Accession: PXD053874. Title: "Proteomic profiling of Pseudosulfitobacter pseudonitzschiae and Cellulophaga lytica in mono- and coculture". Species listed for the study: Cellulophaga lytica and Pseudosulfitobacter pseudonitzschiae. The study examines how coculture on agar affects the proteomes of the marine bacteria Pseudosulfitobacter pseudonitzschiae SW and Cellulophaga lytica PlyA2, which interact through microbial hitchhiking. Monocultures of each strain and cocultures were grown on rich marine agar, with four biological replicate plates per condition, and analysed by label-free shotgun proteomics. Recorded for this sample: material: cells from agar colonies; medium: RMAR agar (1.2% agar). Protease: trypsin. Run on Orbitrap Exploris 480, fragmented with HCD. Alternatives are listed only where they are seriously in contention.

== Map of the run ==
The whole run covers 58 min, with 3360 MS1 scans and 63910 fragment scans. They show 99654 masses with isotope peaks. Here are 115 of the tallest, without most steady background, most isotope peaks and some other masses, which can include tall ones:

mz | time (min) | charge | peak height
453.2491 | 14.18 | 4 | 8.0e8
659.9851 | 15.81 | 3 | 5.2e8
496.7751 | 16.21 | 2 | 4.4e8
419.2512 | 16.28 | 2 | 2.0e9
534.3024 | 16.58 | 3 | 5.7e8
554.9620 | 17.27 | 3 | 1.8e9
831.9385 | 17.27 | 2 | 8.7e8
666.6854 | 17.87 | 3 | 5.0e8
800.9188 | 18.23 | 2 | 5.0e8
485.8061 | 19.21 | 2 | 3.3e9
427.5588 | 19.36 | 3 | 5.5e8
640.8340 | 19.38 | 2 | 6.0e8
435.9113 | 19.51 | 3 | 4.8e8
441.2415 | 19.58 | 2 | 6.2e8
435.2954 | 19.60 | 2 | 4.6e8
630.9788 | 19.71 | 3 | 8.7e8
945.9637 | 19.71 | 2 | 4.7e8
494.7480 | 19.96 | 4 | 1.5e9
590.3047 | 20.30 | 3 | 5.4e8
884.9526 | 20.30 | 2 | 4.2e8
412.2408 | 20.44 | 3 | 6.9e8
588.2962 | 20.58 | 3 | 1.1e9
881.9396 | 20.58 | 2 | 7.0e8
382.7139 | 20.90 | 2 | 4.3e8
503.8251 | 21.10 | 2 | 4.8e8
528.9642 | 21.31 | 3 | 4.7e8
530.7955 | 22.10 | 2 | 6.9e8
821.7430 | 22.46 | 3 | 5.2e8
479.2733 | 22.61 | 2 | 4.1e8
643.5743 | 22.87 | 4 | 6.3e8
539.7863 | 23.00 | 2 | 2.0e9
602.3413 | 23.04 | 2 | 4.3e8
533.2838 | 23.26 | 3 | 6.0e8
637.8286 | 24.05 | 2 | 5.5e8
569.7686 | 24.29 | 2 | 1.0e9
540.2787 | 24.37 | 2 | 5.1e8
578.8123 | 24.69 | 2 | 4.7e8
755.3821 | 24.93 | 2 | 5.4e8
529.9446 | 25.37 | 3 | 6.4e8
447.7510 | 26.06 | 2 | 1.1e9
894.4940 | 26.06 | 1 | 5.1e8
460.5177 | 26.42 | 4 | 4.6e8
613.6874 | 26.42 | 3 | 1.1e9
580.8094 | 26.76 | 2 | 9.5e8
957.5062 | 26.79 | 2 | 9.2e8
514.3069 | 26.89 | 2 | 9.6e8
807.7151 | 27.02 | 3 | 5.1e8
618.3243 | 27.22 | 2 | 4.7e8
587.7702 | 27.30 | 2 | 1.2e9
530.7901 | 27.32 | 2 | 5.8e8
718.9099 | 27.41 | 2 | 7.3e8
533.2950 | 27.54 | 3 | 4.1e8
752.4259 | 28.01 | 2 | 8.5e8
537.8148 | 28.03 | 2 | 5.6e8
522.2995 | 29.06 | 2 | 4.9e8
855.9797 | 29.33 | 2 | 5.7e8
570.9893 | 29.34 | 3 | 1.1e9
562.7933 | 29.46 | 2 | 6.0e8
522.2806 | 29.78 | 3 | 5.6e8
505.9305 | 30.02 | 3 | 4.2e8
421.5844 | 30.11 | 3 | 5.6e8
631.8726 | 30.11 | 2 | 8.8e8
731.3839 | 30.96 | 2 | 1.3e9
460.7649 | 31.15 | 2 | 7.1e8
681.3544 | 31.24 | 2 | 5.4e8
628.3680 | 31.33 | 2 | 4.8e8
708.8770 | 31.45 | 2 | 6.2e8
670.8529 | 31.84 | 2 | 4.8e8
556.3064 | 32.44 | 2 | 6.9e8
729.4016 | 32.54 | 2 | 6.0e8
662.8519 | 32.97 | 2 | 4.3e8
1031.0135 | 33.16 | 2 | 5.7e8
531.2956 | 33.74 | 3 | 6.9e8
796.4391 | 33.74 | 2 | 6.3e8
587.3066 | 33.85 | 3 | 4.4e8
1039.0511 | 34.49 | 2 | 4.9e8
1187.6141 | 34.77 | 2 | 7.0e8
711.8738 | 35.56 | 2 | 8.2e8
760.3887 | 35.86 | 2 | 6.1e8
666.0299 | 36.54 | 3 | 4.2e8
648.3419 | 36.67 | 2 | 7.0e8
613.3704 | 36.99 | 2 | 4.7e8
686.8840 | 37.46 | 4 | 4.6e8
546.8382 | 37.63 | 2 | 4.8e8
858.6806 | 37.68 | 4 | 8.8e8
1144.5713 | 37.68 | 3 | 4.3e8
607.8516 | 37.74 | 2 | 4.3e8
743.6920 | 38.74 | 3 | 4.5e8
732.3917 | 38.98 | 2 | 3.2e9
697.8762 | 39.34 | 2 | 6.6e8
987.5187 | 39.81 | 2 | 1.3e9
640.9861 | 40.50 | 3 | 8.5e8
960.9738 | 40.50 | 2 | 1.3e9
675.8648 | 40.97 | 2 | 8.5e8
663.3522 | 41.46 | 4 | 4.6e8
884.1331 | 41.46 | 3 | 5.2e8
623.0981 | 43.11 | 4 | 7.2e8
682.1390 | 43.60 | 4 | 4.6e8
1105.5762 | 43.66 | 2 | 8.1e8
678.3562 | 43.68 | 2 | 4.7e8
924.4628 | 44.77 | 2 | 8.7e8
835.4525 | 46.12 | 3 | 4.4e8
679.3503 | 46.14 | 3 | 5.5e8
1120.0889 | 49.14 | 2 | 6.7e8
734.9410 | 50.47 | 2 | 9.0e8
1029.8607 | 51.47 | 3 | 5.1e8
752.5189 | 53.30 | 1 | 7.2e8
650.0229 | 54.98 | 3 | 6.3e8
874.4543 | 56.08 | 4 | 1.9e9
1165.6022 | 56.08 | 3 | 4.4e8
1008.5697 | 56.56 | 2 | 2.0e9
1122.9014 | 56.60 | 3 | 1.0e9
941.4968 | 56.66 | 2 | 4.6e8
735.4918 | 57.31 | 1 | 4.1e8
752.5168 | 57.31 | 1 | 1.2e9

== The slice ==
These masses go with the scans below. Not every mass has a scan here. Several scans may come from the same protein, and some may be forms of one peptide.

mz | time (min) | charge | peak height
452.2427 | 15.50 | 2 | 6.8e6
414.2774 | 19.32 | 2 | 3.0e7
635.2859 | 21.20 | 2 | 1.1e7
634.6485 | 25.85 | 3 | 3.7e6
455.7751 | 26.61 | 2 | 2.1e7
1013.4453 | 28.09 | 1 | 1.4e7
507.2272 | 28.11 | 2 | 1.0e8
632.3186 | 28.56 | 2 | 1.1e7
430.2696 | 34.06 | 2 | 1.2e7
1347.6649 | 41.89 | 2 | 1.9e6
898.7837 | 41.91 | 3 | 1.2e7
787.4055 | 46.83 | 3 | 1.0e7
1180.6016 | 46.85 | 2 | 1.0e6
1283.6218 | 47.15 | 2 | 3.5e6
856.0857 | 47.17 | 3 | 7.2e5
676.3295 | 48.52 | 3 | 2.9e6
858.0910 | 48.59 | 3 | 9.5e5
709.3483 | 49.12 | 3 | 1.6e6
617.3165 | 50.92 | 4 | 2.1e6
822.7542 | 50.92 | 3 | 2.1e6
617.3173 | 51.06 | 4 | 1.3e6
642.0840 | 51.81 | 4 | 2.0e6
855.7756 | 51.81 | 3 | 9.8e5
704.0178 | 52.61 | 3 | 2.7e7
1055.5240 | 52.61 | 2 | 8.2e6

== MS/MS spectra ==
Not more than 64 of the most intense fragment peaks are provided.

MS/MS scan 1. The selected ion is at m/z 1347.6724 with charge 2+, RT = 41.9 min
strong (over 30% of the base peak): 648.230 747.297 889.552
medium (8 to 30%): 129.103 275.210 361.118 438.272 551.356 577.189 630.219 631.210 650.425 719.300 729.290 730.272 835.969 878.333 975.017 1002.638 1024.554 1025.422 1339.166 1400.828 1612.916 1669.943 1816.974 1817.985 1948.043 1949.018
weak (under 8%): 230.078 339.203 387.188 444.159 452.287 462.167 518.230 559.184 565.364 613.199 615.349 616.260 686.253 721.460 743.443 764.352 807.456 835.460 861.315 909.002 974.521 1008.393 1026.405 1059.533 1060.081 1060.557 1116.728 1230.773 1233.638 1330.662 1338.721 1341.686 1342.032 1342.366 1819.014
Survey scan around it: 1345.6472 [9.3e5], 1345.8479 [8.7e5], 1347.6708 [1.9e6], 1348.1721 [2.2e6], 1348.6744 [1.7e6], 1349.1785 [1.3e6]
Peak identities: 275.210 y2; 438.272 y3; 551.356 y4; 650.425 y5; 721.460 y6; 889.552 y8; 1002.638 y9; 1400.828 y13; 1612.916 y15; 1669.943 y16; 835.460 y16^2; 909.002 y17^2; 1948.043 y18; 974.521 y18^2; 230.078 b2; 361.118 b3; 462.167 b4; 577.189 b5; 648.230 b6; 747.297 b7; 878.333 b8; 1025.422 b9; 129.103 y1-18; 444.159 b4-18; 559.184 b5-18; 630.219 b6-18; 631.210 b6-17; 729.290 b7-18; 730.272 b7-17; 861.315 b8-17; 1008.393 b9-17; 719.300 a7; 1339.166 parent-17^2; 339.203 int(PAAV); 387.188 int(TDAV); 452.287 int(PAAVL); 615.349 int(PAAVLY); 835.969 y16^2 M+1; 975.017 y18^2 M+1
Best candidate: NDMTDAVMFGPDGNNLLPAAVLYKK (0.99)

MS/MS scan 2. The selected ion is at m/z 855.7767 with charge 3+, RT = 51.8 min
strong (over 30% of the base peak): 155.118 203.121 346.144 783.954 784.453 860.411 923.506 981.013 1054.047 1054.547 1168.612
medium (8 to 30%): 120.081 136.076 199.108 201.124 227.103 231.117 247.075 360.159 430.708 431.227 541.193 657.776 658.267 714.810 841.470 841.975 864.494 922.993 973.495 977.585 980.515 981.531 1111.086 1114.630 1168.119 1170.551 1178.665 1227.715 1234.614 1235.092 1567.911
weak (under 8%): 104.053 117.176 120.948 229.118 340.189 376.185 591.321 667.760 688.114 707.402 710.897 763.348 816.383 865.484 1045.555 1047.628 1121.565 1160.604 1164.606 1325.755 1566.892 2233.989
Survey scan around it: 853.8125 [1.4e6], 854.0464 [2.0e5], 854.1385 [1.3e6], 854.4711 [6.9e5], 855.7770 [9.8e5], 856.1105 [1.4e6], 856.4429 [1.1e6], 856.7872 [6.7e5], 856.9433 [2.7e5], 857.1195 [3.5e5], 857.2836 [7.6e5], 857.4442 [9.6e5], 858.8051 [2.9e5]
Peak identities: 864.494 y7; 977.585 y8; 1114.630 y9; 1227.715 y10; 1566.892 y13; 783.954 y13^2; 841.470 y14^2; 922.993 y15^2; 980.515 y16^2; 1054.047 y17^2; 1168.119 y19^2; 231.117 b2; 346.144 b3; 203.121 a2; 340.189 int(PEI); 360.159 int(MDI); 376.185 int(DIF); 541.193 int(FDYD); 104.053 immonium M; 120.081 immonium F; 136.076 immonium Y; 784.453 y13^2 M+1; 841.975 y14^2 M+1
Best candidate: VMDIFDYDPEILHIFSRDVLK (0.99)

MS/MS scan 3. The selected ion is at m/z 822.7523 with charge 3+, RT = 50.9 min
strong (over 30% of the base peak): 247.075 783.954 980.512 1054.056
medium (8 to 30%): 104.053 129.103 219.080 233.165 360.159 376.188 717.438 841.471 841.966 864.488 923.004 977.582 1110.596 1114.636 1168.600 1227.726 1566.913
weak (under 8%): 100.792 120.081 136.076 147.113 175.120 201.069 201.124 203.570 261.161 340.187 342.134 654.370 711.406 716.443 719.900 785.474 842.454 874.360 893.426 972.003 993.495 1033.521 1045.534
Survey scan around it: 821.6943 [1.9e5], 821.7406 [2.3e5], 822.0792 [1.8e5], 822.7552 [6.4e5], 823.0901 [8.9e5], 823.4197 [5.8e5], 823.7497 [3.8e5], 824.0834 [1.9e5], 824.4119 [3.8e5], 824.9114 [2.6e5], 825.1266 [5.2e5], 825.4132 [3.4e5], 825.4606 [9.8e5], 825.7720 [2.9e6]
Compared with scan 2, the neutral mass is about 99.07 Da lighter. Shared peaks include that scan's y9, y10, y13, y13^2, y14^2, y15^2, y16^2 and y17^2. Shifted by that mass: that scan's b3 to 247.075 (b2 here).
Peak identities: 147.113 y1; 717.438 y6; 864.488 y7; 977.582 y8; 1114.636 y9; 1227.726 y10; 1566.913 y13; 783.954 y13^2; 841.471 y14^2; 923.004 y15^2; 980.512 y16^2; 1054.056 y17^2; 1110.596 y18^2; 247.075 b2; 360.159 b3; 129.103 y1-18; 972.003 y16-17^2; 1045.534 y17-17^2; 219.080 a2; 233.165 int(IF-28); 261.161 int(IF); 340.187 int(PEI); 342.134 int(DPE); 376.188 int(DIF); 104.053 immonium M; 120.081 immonium F; 136.076 immonium Y; 841.966 y14^2 M+1
Best candidate: MDIFDYDPEILHIFSRDVLK (0.99)

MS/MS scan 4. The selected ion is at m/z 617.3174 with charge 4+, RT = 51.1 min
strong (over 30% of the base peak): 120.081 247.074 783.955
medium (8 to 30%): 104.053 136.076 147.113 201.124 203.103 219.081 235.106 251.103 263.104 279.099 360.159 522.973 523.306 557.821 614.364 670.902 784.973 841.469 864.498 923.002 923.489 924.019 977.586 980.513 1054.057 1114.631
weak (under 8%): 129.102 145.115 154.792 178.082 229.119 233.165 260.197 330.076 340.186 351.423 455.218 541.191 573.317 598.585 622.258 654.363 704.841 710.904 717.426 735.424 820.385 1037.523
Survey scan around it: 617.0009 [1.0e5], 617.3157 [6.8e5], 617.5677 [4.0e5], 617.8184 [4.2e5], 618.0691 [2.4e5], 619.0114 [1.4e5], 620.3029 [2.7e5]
Same neutral mass as scan 3, at another charge and at about the same time. Recurring here: scan 3's y7, y8, y9, y13^2, y14^2, y15^2, y16^2 and y17^2.
Peak identities: 147.113 y1; 260.197 y2; 717.426 y6; 864.498 y7; 977.586 y8; 1114.631 y9; 557.821 y9^2; 614.364 y10^2; 670.902 y11^2; 735.424 y12^2; 783.955 y13^2; 522.973 y13^3; 841.469 y14^2; 923.002 y15^2; 980.513 y16^2; 1054.057 y17^2; 247.074 b2; 360.159 b3; 622.258 b5; 129.102 y1-18; 219.081 a2; 201.124 int(DI-28); 229.119 int(DI); 235.106 int(FS); 251.103 int(DY-28); 263.104 int(FD); 279.099 int(DY); 340.186 int(PEI); 541.191 int(FDYD); 104.053 immonium M; 120.081 immonium F; 136.076 immonium Y; 523.306 y13^3 M+1
Best candidate: MDIFDYDPEILHIFSRDVLK (0.99)

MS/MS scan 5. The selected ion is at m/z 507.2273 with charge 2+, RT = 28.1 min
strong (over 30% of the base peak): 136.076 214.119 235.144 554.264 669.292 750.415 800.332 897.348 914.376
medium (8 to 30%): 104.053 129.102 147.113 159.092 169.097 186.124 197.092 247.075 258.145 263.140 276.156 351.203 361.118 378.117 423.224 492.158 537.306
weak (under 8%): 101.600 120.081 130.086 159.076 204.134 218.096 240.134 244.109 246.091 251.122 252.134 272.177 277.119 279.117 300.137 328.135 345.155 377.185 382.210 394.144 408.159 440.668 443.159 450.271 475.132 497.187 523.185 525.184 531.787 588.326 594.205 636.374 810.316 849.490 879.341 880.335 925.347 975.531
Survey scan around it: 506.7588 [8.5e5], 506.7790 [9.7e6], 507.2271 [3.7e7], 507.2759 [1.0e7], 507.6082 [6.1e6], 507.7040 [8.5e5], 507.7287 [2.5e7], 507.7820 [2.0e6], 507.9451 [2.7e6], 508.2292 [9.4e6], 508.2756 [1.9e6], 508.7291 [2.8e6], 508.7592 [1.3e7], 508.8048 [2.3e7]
Peak identities: 147.113 y1; 276.156 y2; 423.224 y3; 554.264 y4; 669.292 y5; 800.332 y6; 914.376 y7; 214.119 b2; 129.102 y1-18; 130.086 y1-17; 258.145 y2-18; 897.348 y7-17; 197.092 b2-17; 328.135 b3-17; 443.159 b4-17; 186.124 a2; 218.096 int(NM-28); 246.091 int(NM); 247.075 int(MD); 251.122 int(MF-28); 277.119 int(FE); 279.117 int(MF); 361.118 int(NMD); 378.117 int(MDM); 394.144 int(DMF); 408.159 int(MFE); 492.158 int(NMDM); 523.185 int(DMFE); 525.184 int(MDMF); 104.053 immonium M; 120.081 immonium F
Best candidate: VNMDMFEK (0.99)
Likely also present: YVNVSVFGK [z=2] - 204.134 y2; 263.140 b2; 351.203 y3; 377.185 b3; 450.271 y4; 537.306 y5; 636.374 y6; 750.415 y7

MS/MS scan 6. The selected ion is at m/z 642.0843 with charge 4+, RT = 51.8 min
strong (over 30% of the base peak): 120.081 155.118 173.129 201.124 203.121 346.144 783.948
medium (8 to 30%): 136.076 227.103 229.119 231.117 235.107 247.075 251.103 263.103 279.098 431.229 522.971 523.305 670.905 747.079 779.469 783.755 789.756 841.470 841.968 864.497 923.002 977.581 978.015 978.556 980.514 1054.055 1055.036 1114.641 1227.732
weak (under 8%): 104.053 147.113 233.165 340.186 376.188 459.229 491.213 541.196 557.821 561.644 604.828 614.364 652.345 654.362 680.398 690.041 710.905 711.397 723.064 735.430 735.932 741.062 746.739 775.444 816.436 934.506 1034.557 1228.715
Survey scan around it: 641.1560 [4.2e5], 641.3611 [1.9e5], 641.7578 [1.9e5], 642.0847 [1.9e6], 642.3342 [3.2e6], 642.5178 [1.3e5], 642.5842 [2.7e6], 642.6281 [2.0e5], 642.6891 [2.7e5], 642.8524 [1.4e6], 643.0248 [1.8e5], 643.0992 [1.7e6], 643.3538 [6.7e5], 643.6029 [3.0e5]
The same neutral mass as scan 2, in a different charge state and at about the same time. The peaks in common include that scan's y8, y9, y10, y13^2, y14^2, y15^2, y16^2 and y17^2.
Peak identities: 147.113 y1; 864.497 y7; 977.581 y8; 1114.641 y9; 557.821 y9^2; 1227.732 y10; 614.364 y10^2; 670.905 y11^2; 735.430 y12^2; 783.948 y13^2; 522.971 y13^3; 841.470 y14^2; 923.002 y15^2; 980.514 y16^2; 1054.055 y17^2; 231.117 b2; 346.144 b3; 459.229 b4; 775.444 y13-17^2; 203.121 a2; 201.124 int(DI-28); 227.103 int(PE); 229.119 int(DI); 235.107 int(FS); 247.075 int(MD); 251.103 int(DY-28); 263.103 int(FD); 279.098 int(DY); 340.186 int(PEI); 376.188 int(DIF); 491.213 int(DIFD); 541.196 int(FDYD); 104.053 immonium M; 120.081 immonium F; 136.076 immonium Y; 523.305 y13^3 M+1; 735.932 y12^2 M+1; 841.968 y14^2 M+1
Best candidate: VMDIFDYDPEILHIFSRDVLK (0.99)

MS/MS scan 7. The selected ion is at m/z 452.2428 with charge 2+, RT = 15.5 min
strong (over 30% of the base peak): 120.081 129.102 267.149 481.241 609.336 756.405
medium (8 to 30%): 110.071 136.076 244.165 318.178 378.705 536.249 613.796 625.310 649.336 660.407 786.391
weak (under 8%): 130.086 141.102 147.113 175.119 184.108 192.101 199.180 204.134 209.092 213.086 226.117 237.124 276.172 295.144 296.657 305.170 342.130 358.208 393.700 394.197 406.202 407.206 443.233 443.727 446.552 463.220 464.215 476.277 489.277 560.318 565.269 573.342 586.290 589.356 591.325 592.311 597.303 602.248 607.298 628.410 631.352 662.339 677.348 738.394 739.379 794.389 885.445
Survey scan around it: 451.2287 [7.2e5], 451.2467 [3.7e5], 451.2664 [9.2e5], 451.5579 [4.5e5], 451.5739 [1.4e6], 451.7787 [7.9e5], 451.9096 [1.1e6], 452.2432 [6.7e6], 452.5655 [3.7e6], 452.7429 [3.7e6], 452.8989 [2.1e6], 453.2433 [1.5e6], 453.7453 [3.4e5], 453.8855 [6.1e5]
Peak identities: 147.113 y1; 204.134 y2; 318.178 y3; 481.241 y4; 609.336 y5; 305.170 y5^2; 756.405 y6; 378.705 y6^2; 295.144 b2; 129.102 y1-18; 130.086 y1-17; 464.215 y4-17; 592.311 y5-17; 296.657 y5-17^2; 739.379 y6-17; 267.149 a2; 443.233 parent-18^2; 443.727 parent-17^2; 276.172 int(FK); 120.081 immonium F; 136.076 immonium Y
Best candidate: FFKYNGK (0.99)
Likely also present: RFYASPAAGSAVR [z=3] - 175.119 y1; 489.277 y5; 560.318 y6; 625.310 b5; 631.352 y7

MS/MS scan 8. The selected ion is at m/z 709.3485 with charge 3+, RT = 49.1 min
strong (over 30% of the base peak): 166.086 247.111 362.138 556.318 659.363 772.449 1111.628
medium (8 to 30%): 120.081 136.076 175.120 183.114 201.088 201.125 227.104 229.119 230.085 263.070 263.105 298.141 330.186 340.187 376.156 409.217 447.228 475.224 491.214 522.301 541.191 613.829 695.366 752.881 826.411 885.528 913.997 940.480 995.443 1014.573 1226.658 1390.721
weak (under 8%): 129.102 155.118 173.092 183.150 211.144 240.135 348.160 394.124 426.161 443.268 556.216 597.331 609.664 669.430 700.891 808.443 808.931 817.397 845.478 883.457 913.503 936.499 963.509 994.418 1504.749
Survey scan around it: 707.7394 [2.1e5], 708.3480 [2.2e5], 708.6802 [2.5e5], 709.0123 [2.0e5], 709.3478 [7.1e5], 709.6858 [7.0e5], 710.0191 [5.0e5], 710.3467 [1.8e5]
Peak identities: 175.120 y1; 409.217 y3; 522.301 y4; 659.363 y5; 330.186 y5^2; 772.449 y6; 885.528 y7; 443.268 y7^2; 1014.573 y8; 1111.628 y9; 556.318 y9^2; 1226.658 y10; 613.829 y10^2; 695.366 y11^2; 1504.749 y12; 752.881 y12^2; 826.411 y13^2; 940.480 y15^2; 247.111 b2; 362.138 b3; 475.224 b4; 817.397 y13-18^2; 183.114 b2-64; 298.141 b3-64; 447.228 a4; 201.125 int(DI-28); 227.104 int(PE); 229.119 int(DI); 263.070 int(M(ox)D); 263.105 int(FD); 340.187 int(PEI); 376.156 int(M(ox)DI); 394.124 int(DYD); 491.214 int(DIFD); 541.191 int(FDYD); 120.081 immonium F; 136.076 immonium Y
Best candidate: VM(ox)DIFDYDPEILHIFSR (0.99)

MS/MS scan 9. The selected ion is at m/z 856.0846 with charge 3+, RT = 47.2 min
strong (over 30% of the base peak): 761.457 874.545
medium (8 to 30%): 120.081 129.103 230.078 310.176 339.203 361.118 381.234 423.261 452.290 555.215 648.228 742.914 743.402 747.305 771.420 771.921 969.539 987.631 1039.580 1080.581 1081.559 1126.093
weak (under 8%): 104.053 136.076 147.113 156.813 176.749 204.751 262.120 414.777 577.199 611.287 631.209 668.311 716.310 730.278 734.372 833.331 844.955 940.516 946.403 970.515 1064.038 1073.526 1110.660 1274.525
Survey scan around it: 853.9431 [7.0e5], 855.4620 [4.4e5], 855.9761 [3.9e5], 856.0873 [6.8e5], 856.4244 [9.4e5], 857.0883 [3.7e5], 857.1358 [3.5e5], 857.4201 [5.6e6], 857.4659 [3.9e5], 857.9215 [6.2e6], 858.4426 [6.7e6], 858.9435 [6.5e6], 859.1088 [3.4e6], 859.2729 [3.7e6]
Compared with scan 1, this peptide measures about 128.10 Da lighter. The peaks in common include that scan's b2, b3, b5, b6 and b7. Moved by the same mass: scan 1's y2 to 147.113 (y1 here), y3 to 310.176 (y2 here), y4 to 423.261 (y3 here), y8 to 761.457 (y7 here), y9 to 874.545 (y8 here).
Peak identities: 147.113 y1; 310.176 y2; 423.261 y3; 761.457 y7; 381.234 y7^2; 874.545 y8; 987.631 y9; 742.914 y14^2; 771.420 y15^2; 844.955 y16^2; 230.078 b2; 361.118 b3; 577.199 b5; 648.228 b6; 747.305 b7; 129.103 y1-18; 631.209 b6-17; 730.278 b7-17; 339.203 int(PAAV); 452.290 int(PAAVL); 104.053 immonium M; 120.081 immonium F; 136.076 immonium Y; 771.921 y15^2 M+1
Best candidate: NDMTDAVMFGPDGNNLLPAAVLYK (0.99)

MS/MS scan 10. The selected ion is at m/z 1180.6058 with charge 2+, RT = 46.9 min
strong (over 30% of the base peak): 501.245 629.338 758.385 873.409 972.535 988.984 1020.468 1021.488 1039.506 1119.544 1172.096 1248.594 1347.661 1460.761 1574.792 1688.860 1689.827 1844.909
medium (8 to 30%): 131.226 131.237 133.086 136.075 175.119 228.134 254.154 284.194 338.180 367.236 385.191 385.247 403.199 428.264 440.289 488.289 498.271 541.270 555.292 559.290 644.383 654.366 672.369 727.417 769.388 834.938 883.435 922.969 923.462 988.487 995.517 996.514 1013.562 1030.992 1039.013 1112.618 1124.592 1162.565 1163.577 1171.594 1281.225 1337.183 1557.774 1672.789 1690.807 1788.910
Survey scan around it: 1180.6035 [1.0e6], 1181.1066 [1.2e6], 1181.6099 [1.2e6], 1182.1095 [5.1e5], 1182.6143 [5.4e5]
Peak identities: 175.119 y1; 338.180 y2; 501.245 y3; 629.338 y4; 758.385 y5; 873.409 y6; 1020.468 y7; 1119.544 y8; 1248.594 y9; 1347.661 y10; 1460.761 y11; 1574.792 y12; 1688.860 y13; 1844.909 y15; 922.969 y15^2; 988.487 y16^2; 1039.013 y17^2; 284.194 b3; 385.247 b4; 672.369 b7; 1013.562 b10; 1112.618 b11; 1557.774 y12-17; 367.236 b4-18; 498.271 b5-18; 555.292 b6-18; 654.366 b7-18; 769.388 b8-17; 883.435 b9-17; 995.517 b10-18; 996.514 b10-17; 644.383 a7; 1171.594 parent-18^2; 1172.096 parent-17^2; 228.134 int(NL); 403.199 int(GLTM); 136.075 immonium Y; 923.462 y15^2 M+1; 988.984 y16^2 M+1
Best candidate: IGLTMGVNNLVEVFDEKYYR (0.99)

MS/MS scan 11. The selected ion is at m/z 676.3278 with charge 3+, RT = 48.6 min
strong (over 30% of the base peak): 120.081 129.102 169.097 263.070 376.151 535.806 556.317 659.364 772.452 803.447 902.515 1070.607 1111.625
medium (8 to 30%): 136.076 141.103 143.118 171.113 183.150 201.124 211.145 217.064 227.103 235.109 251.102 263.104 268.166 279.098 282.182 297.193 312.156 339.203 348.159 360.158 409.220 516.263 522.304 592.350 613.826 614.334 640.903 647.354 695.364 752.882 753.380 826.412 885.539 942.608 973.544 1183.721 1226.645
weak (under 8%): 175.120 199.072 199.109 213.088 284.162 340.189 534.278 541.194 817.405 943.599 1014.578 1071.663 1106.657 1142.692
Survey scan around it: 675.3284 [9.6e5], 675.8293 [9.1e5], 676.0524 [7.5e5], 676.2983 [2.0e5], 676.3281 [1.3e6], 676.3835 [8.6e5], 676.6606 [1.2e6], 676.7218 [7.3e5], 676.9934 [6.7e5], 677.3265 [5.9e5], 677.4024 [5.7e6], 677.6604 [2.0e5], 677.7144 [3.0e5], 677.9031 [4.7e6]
Against scan 8, this peptide measures about 99.06 Da lighter. Recurring here: scan 8's y8, y9, y9^2, y10, y10^2, y11^2, y12^2 and y13^2. Shifted by that mass: scan 8's b3 to 263.070 (b2 here), b4 to 376.151 (b3 here).
Peak identities: 175.120 y1; 409.220 y3; 522.304 y4; 659.364 y5; 772.452 y6; 885.539 y7; 1014.578 y8; 1111.625 y9; 556.317 y9^2; 1226.645 y10; 613.826 y10^2; 695.364 y11^2; 752.882 y12^2; 826.412 y13^2; 263.070 b2; 376.151 b3; 817.405 y13-18^2; 199.072 b2-64; 312.156 b3-64; 348.159 a3; 199.109 int(PE-28); 213.088 int(DP); 227.103 int(PE); 235.109 int(FS); 251.102 int(DY-28); 263.104 int(FD); 279.098 int(DY); 340.189 int(PEI); 541.194 int(FDYD); 120.081 immonium F; 136.076 immonium Y; 753.380 y12^2 M+1
Best candidate: M(ox)DIFDYDPEILHIFSR (0.99)

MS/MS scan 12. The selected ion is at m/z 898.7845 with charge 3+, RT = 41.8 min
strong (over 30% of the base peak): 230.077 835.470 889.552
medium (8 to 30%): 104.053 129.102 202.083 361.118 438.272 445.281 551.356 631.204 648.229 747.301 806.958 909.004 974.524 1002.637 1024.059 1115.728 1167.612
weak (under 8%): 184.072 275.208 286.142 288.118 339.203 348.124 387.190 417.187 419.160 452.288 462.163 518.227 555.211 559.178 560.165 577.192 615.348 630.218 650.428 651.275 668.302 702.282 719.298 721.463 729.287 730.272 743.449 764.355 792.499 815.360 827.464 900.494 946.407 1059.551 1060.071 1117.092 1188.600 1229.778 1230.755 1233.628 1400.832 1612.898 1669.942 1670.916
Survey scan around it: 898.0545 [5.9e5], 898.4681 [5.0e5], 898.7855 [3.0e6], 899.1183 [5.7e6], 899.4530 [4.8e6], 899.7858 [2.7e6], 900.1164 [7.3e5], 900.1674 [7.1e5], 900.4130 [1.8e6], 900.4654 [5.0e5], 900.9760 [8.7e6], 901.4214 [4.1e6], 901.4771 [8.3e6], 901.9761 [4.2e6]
Same neutral mass as scan 1, in a different charge state and at about the same time. Shared peaks include scan 1's y8, y9, y13, y15, y16, y16^2, y17^2 and y18^2.
Peak identities: 275.208 y2; 438.272 y3; 551.356 y4; 650.428 y5; 721.463 y6; 792.499 y7; 889.552 y8; 445.281 y8^2; 1002.637 y9; 1115.728 y10; 1400.832 y13; 1612.898 y15; 806.958 y15^2; 1669.942 y16; 835.470 y16^2; 909.004 y17^2; 974.524 y18^2; 1024.059 y19^2; 1117.092 y21^2; 1167.612 y22^2; 230.077 b2; 361.118 b3; 462.163 b4; 577.192 b5; 648.229 b6; 747.301 b7; 129.102 y1-18; 900.494 y17-17^2; 559.178 b5-18; 560.165 b5-17; 630.218 b6-18; 631.204 b6-17; 729.287 b7-18; 730.272 b7-17; 202.083 a2; 286.142 int(DAV); 288.118 int(TDA); 339.203 int(PAAV); 348.124 int(DMT); 387.190 int(TDAV); 419.160 int(MTDA); 452.288 int(PAAVL); 615.348 int(PAAVLY); 104.053 immonium M
Best candidate: NDMTDAVMFGPDGNNLLPAAVLYKK (0.99)

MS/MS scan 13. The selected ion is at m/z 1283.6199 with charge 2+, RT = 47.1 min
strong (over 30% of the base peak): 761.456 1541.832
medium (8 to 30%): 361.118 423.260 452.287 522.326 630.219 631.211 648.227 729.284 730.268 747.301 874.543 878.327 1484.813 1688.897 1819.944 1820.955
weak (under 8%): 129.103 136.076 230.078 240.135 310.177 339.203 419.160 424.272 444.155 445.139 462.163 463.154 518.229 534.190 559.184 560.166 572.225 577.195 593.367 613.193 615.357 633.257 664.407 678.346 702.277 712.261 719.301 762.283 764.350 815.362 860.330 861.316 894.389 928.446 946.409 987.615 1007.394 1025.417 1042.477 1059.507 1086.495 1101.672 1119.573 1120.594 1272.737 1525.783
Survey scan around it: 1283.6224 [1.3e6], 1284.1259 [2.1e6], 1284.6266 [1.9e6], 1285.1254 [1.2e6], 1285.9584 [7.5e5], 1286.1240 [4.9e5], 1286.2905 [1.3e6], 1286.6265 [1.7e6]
Same neutral mass as scan 9, in a different charge state and at about the same time. Recurring here: scan 9's b5, b6, b7, y2, y3, y7, y8 and y9.
Peak identities: 310.177 y2; 423.260 y3; 522.326 y4; 593.367 y5; 664.407 y6; 761.456 y7; 874.543 y8; 987.615 y9; 1101.672 y10; 1272.737 y12; 1484.813 y14; 1541.832 y15; 1688.897 y16; 1819.944 y17; 230.078 b2; 361.118 b3; 462.163 b4; 577.195 b5; 648.227 b6; 747.301 b7; 878.327 b8; 1025.417 b9; 129.103 y1-18; 444.155 b4-18; 445.139 b4-17; 559.184 b5-18; 560.166 b5-17; 630.219 b6-18; 631.211 b6-17; 729.284 b7-18; 730.268 b7-17; 860.330 b8-18; 861.316 b8-17; 1007.394 b9-18; 719.301 a7; 240.135 int(PAA); 339.203 int(PAAV); 419.160 int(MTDA); 452.287 int(PAAVL); 463.154 int(DMTD); 136.076 immonium Y; 1820.955 y17 M+1
Best candidate: NDMTDAVMFGPDGNNLLPAAVLYK (0.99)

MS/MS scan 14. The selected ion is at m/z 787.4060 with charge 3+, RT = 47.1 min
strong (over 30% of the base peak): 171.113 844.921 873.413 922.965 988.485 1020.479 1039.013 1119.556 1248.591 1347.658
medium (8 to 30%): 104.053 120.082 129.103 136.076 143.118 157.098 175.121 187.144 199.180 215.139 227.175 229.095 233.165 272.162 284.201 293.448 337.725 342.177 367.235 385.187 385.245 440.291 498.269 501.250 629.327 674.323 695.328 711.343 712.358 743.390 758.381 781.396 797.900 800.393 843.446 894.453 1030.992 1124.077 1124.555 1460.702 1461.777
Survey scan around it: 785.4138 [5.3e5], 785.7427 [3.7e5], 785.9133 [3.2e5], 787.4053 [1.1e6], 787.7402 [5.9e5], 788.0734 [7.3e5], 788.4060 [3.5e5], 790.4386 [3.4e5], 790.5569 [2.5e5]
Same neutral mass as scan 10, at another charge and at about the same time. Shared peaks include scan 10's y6, y7, y8, y9, y10, y15^2, y16^2 and y17^2.
Peak identities: 175.121 y1; 501.250 y3; 758.381 y5; 873.413 y6; 1020.479 y7; 1119.556 y8; 1248.591 y9; 1347.658 y10; 674.323 y10^2; 844.921 y13^2; 894.453 y14^2; 922.965 y15^2; 988.485 y16^2; 1039.013 y17^2; 1124.077 y19^2; 171.113 b2; 284.201 b3; 385.245 b4; 367.235 b4-18; 498.269 b5-18; 143.118 a2; 781.396 parent-18^3; 129.103 int(GV-28); 157.098 int(GV); 187.144 int(LT-28); 215.139 int(LT); 229.095 int(NN); 272.162 int(GLT); 342.177 int(NNL); 385.187 int(GVNN); 104.053 immonium M; 120.082 immonium F; 136.076 immonium Y
Best candidate: IGLTMGVNNLVEVFDEKYYR (0.99)

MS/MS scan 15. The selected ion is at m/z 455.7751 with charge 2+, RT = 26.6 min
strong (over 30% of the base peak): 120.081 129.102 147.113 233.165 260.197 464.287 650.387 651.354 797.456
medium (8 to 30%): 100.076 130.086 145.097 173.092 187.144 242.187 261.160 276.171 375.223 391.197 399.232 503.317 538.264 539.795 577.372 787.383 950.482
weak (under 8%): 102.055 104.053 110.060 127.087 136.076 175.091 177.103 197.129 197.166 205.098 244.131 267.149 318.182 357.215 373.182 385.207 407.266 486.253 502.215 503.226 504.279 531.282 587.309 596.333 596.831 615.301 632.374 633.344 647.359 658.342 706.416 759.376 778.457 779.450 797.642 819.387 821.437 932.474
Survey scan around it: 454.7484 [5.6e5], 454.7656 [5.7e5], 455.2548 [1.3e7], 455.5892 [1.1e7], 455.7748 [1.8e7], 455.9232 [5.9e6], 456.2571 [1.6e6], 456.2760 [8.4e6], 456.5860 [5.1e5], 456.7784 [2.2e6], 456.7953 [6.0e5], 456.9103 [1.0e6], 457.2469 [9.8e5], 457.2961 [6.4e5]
Peak identities: 147.113 y1; 260.197 y2; 375.223 y3; 503.317 y4; 650.387 y5; 797.456 y6; 399.232 y6^2; 261.160 b2; 651.354 b5; 129.102 y1-18; 130.086 y1-17; 242.187 y2-18; 357.215 y3-18; 632.374 y5-18; 779.450 y6-18; 633.344 b5-18; 233.165 a2; 244.131 int(KD); 276.171 int(FK); 391.197 int(FKD); 504.279 int(FKDL); 538.264 int(FFKD); 120.081 immonium F
Best candidate: LFFKDLK (0.99)

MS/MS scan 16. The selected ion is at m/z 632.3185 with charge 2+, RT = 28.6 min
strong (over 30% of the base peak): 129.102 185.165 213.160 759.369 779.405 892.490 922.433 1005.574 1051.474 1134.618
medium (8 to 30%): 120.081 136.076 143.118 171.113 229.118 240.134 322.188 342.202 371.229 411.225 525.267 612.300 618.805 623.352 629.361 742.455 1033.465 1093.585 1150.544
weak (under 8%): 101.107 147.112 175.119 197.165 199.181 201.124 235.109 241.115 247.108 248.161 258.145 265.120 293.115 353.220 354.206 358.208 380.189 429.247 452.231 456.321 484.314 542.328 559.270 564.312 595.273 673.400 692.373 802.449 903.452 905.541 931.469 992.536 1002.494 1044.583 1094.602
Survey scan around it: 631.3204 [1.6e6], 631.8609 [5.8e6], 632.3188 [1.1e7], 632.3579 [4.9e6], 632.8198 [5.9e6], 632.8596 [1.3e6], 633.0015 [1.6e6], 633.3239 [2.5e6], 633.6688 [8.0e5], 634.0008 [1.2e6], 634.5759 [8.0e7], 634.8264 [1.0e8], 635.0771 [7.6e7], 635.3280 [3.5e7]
Peak identities: 147.112 y1; 248.161 y2; 411.225 y3; 525.267 y4; 612.300 y5; 759.369 y6; 380.189 y6^2; 922.433 y7; 1051.474 y8; 1150.544 y9; 213.160 b2; 342.202 b3; 129.102 y1-18; 595.273 y5-17; 1033.465 y8-18; 185.165 a2; 201.124 int(VE-28); 229.118 int(VE); 235.109 int(FS); 247.108 int(YT-18); 265.120 int(YT); 293.115 int(EY); 101.107 immonium K; 120.081 immonium F; 136.076 immonium Y
Best candidate: LVEYFSNYTK (0.99)
Likely also present: KEILSQLEFR [z=2] - 175.119 y1; 258.145 b2; 322.188 y2; 371.229 b3; 484.314 b4; 564.312 y4; 692.373 y5; 779.405 y6; 892.490 y7; 1005.574 y8; 1134.618 y9

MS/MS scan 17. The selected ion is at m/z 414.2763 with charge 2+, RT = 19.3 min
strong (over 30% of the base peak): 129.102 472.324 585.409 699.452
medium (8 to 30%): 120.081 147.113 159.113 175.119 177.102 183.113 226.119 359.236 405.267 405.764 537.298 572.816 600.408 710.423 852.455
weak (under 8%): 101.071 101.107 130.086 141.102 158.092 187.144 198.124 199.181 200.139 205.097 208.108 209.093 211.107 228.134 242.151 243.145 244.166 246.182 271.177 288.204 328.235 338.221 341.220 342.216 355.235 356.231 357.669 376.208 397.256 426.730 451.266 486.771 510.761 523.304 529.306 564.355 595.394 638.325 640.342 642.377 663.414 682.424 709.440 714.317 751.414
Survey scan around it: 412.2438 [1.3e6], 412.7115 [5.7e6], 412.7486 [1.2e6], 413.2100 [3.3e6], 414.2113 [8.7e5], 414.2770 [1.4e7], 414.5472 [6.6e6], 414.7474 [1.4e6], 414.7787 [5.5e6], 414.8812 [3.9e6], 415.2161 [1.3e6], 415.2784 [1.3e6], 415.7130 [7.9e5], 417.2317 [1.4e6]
Peak identities: 175.119 y1; 288.204 y2; 359.236 y3; 472.324 y4; 585.409 y5; 699.452 y6; 243.145 b2; 356.231 b3; 158.092 y1-17; 271.177 y2-17; 342.216 y3-17; 682.424 y6-17; 226.119 b2-17; 338.221 b3-18; 101.107 a1; 328.235 a3; 405.267 parent-18^2; 405.764 parent-17^2; 200.139 int(NI-28); 228.134 int(NI); 341.220 int(NIL)
Best candidate: KNILALR (0.99)

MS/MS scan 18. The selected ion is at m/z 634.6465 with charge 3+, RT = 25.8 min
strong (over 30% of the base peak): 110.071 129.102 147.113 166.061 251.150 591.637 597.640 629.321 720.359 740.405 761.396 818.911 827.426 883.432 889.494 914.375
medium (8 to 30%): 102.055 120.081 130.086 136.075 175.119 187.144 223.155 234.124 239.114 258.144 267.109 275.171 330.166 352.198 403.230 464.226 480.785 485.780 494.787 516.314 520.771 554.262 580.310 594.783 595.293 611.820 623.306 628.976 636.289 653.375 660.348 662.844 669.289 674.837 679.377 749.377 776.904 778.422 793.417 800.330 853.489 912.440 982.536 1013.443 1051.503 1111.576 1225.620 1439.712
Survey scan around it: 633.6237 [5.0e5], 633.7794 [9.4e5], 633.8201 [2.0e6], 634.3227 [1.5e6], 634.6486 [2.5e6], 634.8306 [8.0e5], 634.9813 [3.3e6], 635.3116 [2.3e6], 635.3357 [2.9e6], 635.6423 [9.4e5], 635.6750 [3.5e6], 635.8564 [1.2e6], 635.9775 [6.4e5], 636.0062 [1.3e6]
Compared with scan 5, the neutral mass is about 888.48 Da heavier. Shared peaks include that scan's y1, y4, y5, y6 and y7.
Peak identities: 147.113 y1; 554.262 y4; 669.289 y5; 800.330 y6; 914.375 y7; 1013.443 y8; 464.226 b4; 660.348 b6; 761.396 b7; 889.494 b8; 494.787 b9^2; 674.837 b12^2; 129.102 y1-18; 130.086 y1-17; 258.144 y2-18; 485.780 b9-18^2; 628.976 parent-17^3; 102.055 immonium E; 120.081 immonium F; 136.075 immonium Y
Best candidate: GSYRPVTKVNMDMFEK (0.99)
Likely also present: LHTIDVNEELSHIQQK [z=3] - 251.150 b2; 275.171 y2; 352.198 b3; 403.230 y3; 516.314 y4; 580.310 b5; 653.375 y5; 679.377 b6; 740.405 y6; 793.417 b7; 853.489 y7; 982.536 y8; 1051.503 b9; 1111.576 y9; 1225.620 y10; 1439.712 y12

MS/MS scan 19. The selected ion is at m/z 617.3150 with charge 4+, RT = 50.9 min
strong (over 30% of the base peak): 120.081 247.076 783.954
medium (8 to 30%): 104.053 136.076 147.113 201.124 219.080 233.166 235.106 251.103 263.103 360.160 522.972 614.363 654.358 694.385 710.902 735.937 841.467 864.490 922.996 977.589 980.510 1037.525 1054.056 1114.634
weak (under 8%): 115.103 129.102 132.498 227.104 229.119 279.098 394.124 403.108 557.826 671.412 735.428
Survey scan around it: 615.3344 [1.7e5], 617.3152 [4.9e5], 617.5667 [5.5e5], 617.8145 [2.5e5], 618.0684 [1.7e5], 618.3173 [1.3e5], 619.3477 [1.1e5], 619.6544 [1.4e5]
The same neutral mass as scan 3, in a different charge state and at about the same time. The peaks in common include that scan's y7, y8, y9, y13^2, y14^2, y15^2, y16^2 and y17^2.
Peak identities: 147.113 y1; 864.490 y7; 977.589 y8; 1114.634 y9; 557.826 y9^2; 614.363 y10^2; 735.428 y12^2; 783.954 y13^2; 522.972 y13^3; 841.467 y14^2; 922.996 y15^2; 980.510 y16^2; 1054.056 y17^2; 247.076 b2; 360.160 b3; 129.102 y1-18; 219.080 a2; 201.124 int(DI-28); 227.104 int(PE); 229.119 int(DI); 235.106 int(FS); 251.103 int(DY-28); 263.103 int(FD); 279.098 int(DY); 394.124 int(DYD); 104.053 immonium M; 120.081 immonium F; 136.076 immonium Y
Best candidate: MDIFDYDPEILHIFSRDVLK (0.99)

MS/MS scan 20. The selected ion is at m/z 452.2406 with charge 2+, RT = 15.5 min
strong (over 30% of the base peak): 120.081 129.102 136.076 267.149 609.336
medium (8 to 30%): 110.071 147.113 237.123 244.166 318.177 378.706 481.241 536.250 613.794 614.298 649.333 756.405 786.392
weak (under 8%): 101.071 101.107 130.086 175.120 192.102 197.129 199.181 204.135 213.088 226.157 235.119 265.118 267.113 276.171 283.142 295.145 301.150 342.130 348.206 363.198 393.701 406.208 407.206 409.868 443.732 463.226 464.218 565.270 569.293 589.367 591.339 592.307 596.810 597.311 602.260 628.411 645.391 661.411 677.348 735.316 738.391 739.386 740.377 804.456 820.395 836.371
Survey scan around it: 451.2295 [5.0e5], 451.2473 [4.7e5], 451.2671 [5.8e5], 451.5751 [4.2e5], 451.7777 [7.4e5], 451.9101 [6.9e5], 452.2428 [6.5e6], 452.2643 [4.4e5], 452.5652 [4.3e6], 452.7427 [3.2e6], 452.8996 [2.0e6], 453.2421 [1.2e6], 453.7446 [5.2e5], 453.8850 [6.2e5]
Same precursor as scan 7 and at about the same time. Recurring here: that scan's b2, y1, y2, y3, y4, y5, y6 and y6^2.
Peak identities: 147.113 y1; 204.135 y2; 318.177 y3; 481.241 y4; 609.336 y5; 756.405 y6; 378.706 y6^2; 295.145 b2; 129.102 y1-18; 130.086 y1-17; 301.150 y3-17; 464.218 y4-17; 592.307 y5-17; 739.386 y6-17; 267.149 a2; 443.732 parent-17^2; 276.171 int(FK); 406.208 int(KYN); 101.107 immonium K; 120.081 immonium F; 136.076 immonium Y
Best candidate: FFKYNGK (0.99)
Likely also present: KPDEVHLEMTR [z=3] - 175.120 y1; 226.157 b2; 407.206 y3; 536.250 y4; 569.293 b5; 649.333 y5; 786.392 y6

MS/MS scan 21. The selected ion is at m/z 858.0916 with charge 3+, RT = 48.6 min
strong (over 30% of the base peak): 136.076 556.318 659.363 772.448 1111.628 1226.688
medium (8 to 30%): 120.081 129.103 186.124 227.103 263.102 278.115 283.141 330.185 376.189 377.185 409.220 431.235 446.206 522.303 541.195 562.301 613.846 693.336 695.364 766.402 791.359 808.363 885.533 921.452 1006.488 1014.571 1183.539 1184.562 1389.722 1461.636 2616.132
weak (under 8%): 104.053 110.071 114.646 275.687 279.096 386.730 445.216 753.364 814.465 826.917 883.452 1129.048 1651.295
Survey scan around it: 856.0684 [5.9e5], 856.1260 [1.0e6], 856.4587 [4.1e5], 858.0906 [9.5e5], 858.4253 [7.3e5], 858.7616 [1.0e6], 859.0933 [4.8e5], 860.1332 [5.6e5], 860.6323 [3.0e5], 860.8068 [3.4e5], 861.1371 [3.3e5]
Against scan 8, the neutral mass is about 446.23 Da heavier. The peaks in common include scan 8's y5, y5^2, y6, y7, y8, y9, y9^2 and y11^2. Shifted by that mass: scan 8's b2 to 693.336 (b6 here), b3 to 808.363 (b7 here), b4 to 921.452 (b8 here).
Peak identities: 409.220 y3; 522.303 y4; 659.363 y5; 330.185 y5^2; 772.448 y6; 386.730 y6^2; 885.533 y7; 1014.571 y8; 1111.628 y9; 556.318 y9^2; 1389.722 y11; 695.364 y11^2; 278.115 b2; 562.301 b5; 693.336 b6; 808.363 b7; 921.452 b8; 1183.539 b10; 1461.636 b12; 445.216 b4-18; 446.206 b4-17; 186.124 int(GK); 227.103 int(PE); 263.102 int(FD); 279.096 int(DY); 376.189 int(DIF); 541.195 int(FDYD); 104.053 immonium M; 110.071 immonium H; 120.081 immonium F; 136.076 immonium Y
Best candidate: YNGKVMDIFDYDPEILHIFSR (0.99)

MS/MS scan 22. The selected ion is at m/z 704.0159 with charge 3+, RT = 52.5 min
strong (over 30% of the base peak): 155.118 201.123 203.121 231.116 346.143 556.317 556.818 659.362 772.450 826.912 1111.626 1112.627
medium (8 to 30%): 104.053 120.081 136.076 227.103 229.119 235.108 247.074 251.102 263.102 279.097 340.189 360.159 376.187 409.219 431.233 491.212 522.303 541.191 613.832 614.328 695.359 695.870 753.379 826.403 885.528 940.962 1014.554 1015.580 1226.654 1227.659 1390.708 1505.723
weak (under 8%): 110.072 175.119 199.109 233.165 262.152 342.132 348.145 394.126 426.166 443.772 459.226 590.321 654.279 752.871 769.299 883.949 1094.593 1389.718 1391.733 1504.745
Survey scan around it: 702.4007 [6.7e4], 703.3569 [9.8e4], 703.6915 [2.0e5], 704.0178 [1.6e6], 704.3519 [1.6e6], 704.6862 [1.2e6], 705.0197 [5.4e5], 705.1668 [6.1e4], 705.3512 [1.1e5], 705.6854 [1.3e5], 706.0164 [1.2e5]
Against scan 8, the neutral mass is about 16.00 Da lighter. The peaks in common include that scan's y9, y9^2, y10, y10^2, y11^2, y12, y12^2 and y13^2. Moved by the same mass: that scan's b2 to 231.116, b3 to 346.143, b4 to 459.226.
Peak identities: 175.119 y1; 262.152 y2; 409.219 y3; 522.303 y4; 659.362 y5; 772.450 y6; 885.528 y7; 1111.626 y9; 556.317 y9^2; 1226.654 y10; 613.832 y10^2; 1389.718 y11; 695.359 y11^2; 1504.745 y12; 752.871 y12^2; 826.403 y13^2; 231.116 b2; 346.143 b3; 459.226 b4; 1094.593 y9-17; 203.121 a2; 431.233 a4; 199.109 int(PE-28); 201.123 int(DI-28); 227.103 int(PE); 229.119 int(DI); 235.108 int(FS); 247.074 int(MD); 251.102 int(DY-28); 263.102 int(FD); 279.097 int(DY); 340.189 int(PEI); 342.132 int(DPE); 360.159 int(MDI); 376.187 int(DIF); 394.126 int(DYD); 426.166 int(FDY); 491.212 int(DIFD); 541.191 int(FDYD); 104.053 immonium M; 110.072 immonium H; 120.081 immonium F; 136.076 immonium Y; 556.818 y9^2 M+1; 614.328 y10^2 M+1; 1112.627 y9 M+1; 1227.659 y10 M+1
Best candidate: VMDIFDYDPEILHIFSR (0.99)

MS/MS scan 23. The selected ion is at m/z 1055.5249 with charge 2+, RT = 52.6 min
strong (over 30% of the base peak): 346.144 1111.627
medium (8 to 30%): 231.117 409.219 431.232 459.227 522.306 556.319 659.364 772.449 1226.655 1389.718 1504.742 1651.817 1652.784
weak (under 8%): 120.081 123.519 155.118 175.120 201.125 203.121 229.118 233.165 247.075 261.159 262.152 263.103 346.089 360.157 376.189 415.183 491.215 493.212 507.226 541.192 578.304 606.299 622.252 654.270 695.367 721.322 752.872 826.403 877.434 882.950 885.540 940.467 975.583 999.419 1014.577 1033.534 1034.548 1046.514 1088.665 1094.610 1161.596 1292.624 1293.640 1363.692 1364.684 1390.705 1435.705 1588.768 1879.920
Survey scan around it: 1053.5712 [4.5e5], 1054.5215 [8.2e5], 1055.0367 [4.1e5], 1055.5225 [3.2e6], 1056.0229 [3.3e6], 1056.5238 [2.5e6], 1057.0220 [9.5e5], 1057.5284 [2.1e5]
The same neutral mass as scan 22, in a different charge state and at about the same time. The peaks in common include that scan's y9, y9^2, y10, y11, y11^2, y12, y12^2 and y13^2.
Peak identities: 175.120 y1; 262.152 y2; 409.219 y3; 522.306 y4; 659.364 y5; 772.449 y6; 885.540 y7; 1014.577 y8; 1111.627 y9; 556.319 y9^2; 1226.655 y10; 1389.718 y11; 695.367 y11^2; 1504.742 y12; 752.872 y12^2; 1651.817 y13; 826.403 y13^2; 882.950 y14^2; 1879.920 y15; 940.467 y15^2; 231.117 b2; 346.144 b3; 459.227 b4; 606.299 b5; 721.322 b6; 999.419 b8; 1094.610 y9-17; 203.121 a2; 431.232 a4; 578.304 a5; 1046.514 parent-18^2; 201.125 int(DI-28); 229.118 int(DI); 233.165 int(IF-28); 247.075 int(MD); 261.159 int(IF); 263.103 int(FD); 360.157 int(MDI); 376.189 int(DIF); 491.215 int(DIFD); 507.226 int(MDIF); 541.192 int(FDYD); 120.081 immonium F
Best candidate: VMDIFDYDPEILHIFSR (0.99)

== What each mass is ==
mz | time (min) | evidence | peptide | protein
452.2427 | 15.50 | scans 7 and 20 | FFKYNGK | Nicotinamide mononucleotide adenylyltransferase (F0RAI9)
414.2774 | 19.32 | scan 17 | KNILALR | Nicotinamide mononucleotide adenylyltransferase (F0RAI9)
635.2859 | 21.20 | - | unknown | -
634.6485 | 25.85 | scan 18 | GSYRPVTKVNMDMFEK | Nicotinamide mononucleotide adenylyltransferase (F0RAI9)
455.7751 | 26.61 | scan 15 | LFFKDLK | Nicotinamide mononucleotide adenylyltransferase (F0RAI9)
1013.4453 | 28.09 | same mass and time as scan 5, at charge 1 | VNMDMFEK | Nicotinamide mononucleotide adenylyltransferase (F0RAI9)
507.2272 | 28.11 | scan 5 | VNMDMFEK | Nicotinamide mononucleotide adenylyltransferase (F0RAI9)
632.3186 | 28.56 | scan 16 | LVEYFSNYTK | Nicotinamide mononucleotide adenylyltransferase (F0RAI9)
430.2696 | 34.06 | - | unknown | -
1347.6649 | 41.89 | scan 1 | NDMTDAVMFGPDGNNLLPAAVLYKK | Nicotinamide mononucleotide adenylyltransferase (F0RAI9)
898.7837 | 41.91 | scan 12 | NDMTDAVMFGPDGNNLLPAAVLYKK | Nicotinamide mononucleotide adenylyltransferase (F0RAI9)
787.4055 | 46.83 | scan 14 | IGLTMGVNNLVEVFDEKYYR | Nicotinamide mononucleotide adenylyltransferase (F0RAI9)
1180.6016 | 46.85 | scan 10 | IGLTMGVNNLVEVFDEKYYR | Nicotinamide mononucleotide adenylyltransferase (F0RAI9)
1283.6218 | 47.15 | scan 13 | NDMTDAVMFGPDGNNLLPAAVLYK | Nicotinamide mononucleotide adenylyltransferase (F0RAI9)
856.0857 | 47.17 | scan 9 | NDMTDAVMFGPDGNNLLPAAVLYK | Nicotinamide mononucleotide adenylyltransferase (F0RAI9)
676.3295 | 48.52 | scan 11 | M(ox)DIFDYDPEILHIFSR | Nicotinamide mononucleotide adenylyltransferase (F0RAI9)
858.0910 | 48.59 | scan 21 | YNGKVMDIFDYDPEILHIFSR | Nicotinamide mononucleotide adenylyltransferase (F0RAI9)
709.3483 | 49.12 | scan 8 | VM(ox)DIFDYDPEILHIFSR | Nicotinamide mononucleotide adenylyltransferase (F0RAI9)
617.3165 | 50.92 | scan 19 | MDIFDYDPEILHIFSRDVLK | Nicotinamide mononucleotide adenylyltransferase (F0RAI9)
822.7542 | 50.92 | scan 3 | MDIFDYDPEILHIFSRDVLK | Nicotinamide mononucleotide adenylyltransferase (F0RAI9)
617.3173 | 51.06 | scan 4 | MDIFDYDPEILHIFSRDVLK | Nicotinamide mononucleotide adenylyltransferase (F0RAI9)
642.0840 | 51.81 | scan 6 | VMDIFDYDPEILHIFSRDVLK | Nicotinamide mononucleotide adenylyltransferase (F0RAI9)
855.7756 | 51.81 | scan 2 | VMDIFDYDPEILHIFSRDVLK | Nicotinamide mononucleotide adenylyltransferase (F0RAI9)
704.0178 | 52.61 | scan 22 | VMDIFDYDPEILHIFSR | Nicotinamide mononucleotide adenylyltransferase (F0RAI9)
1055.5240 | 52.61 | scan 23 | VMDIFDYDPEILHIFSR | Nicotinamide mononucleotide adenylyltransferase (F0RAI9)

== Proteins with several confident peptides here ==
- Scans 1, 2, 3, 4, 5, 6, 7, 8, 9, 10, 11, 12, 13, 14, 15, 16, 17, 18, 19, 20, 21, 22 and 23: 14 peptides of Nicotinamide mononucleotide adenylyltransferase (Celly_2735, F0RAI9). These scans cover residues 229-275, 338-347, 350-369, 382-388 and 420-447 of its 481 residues.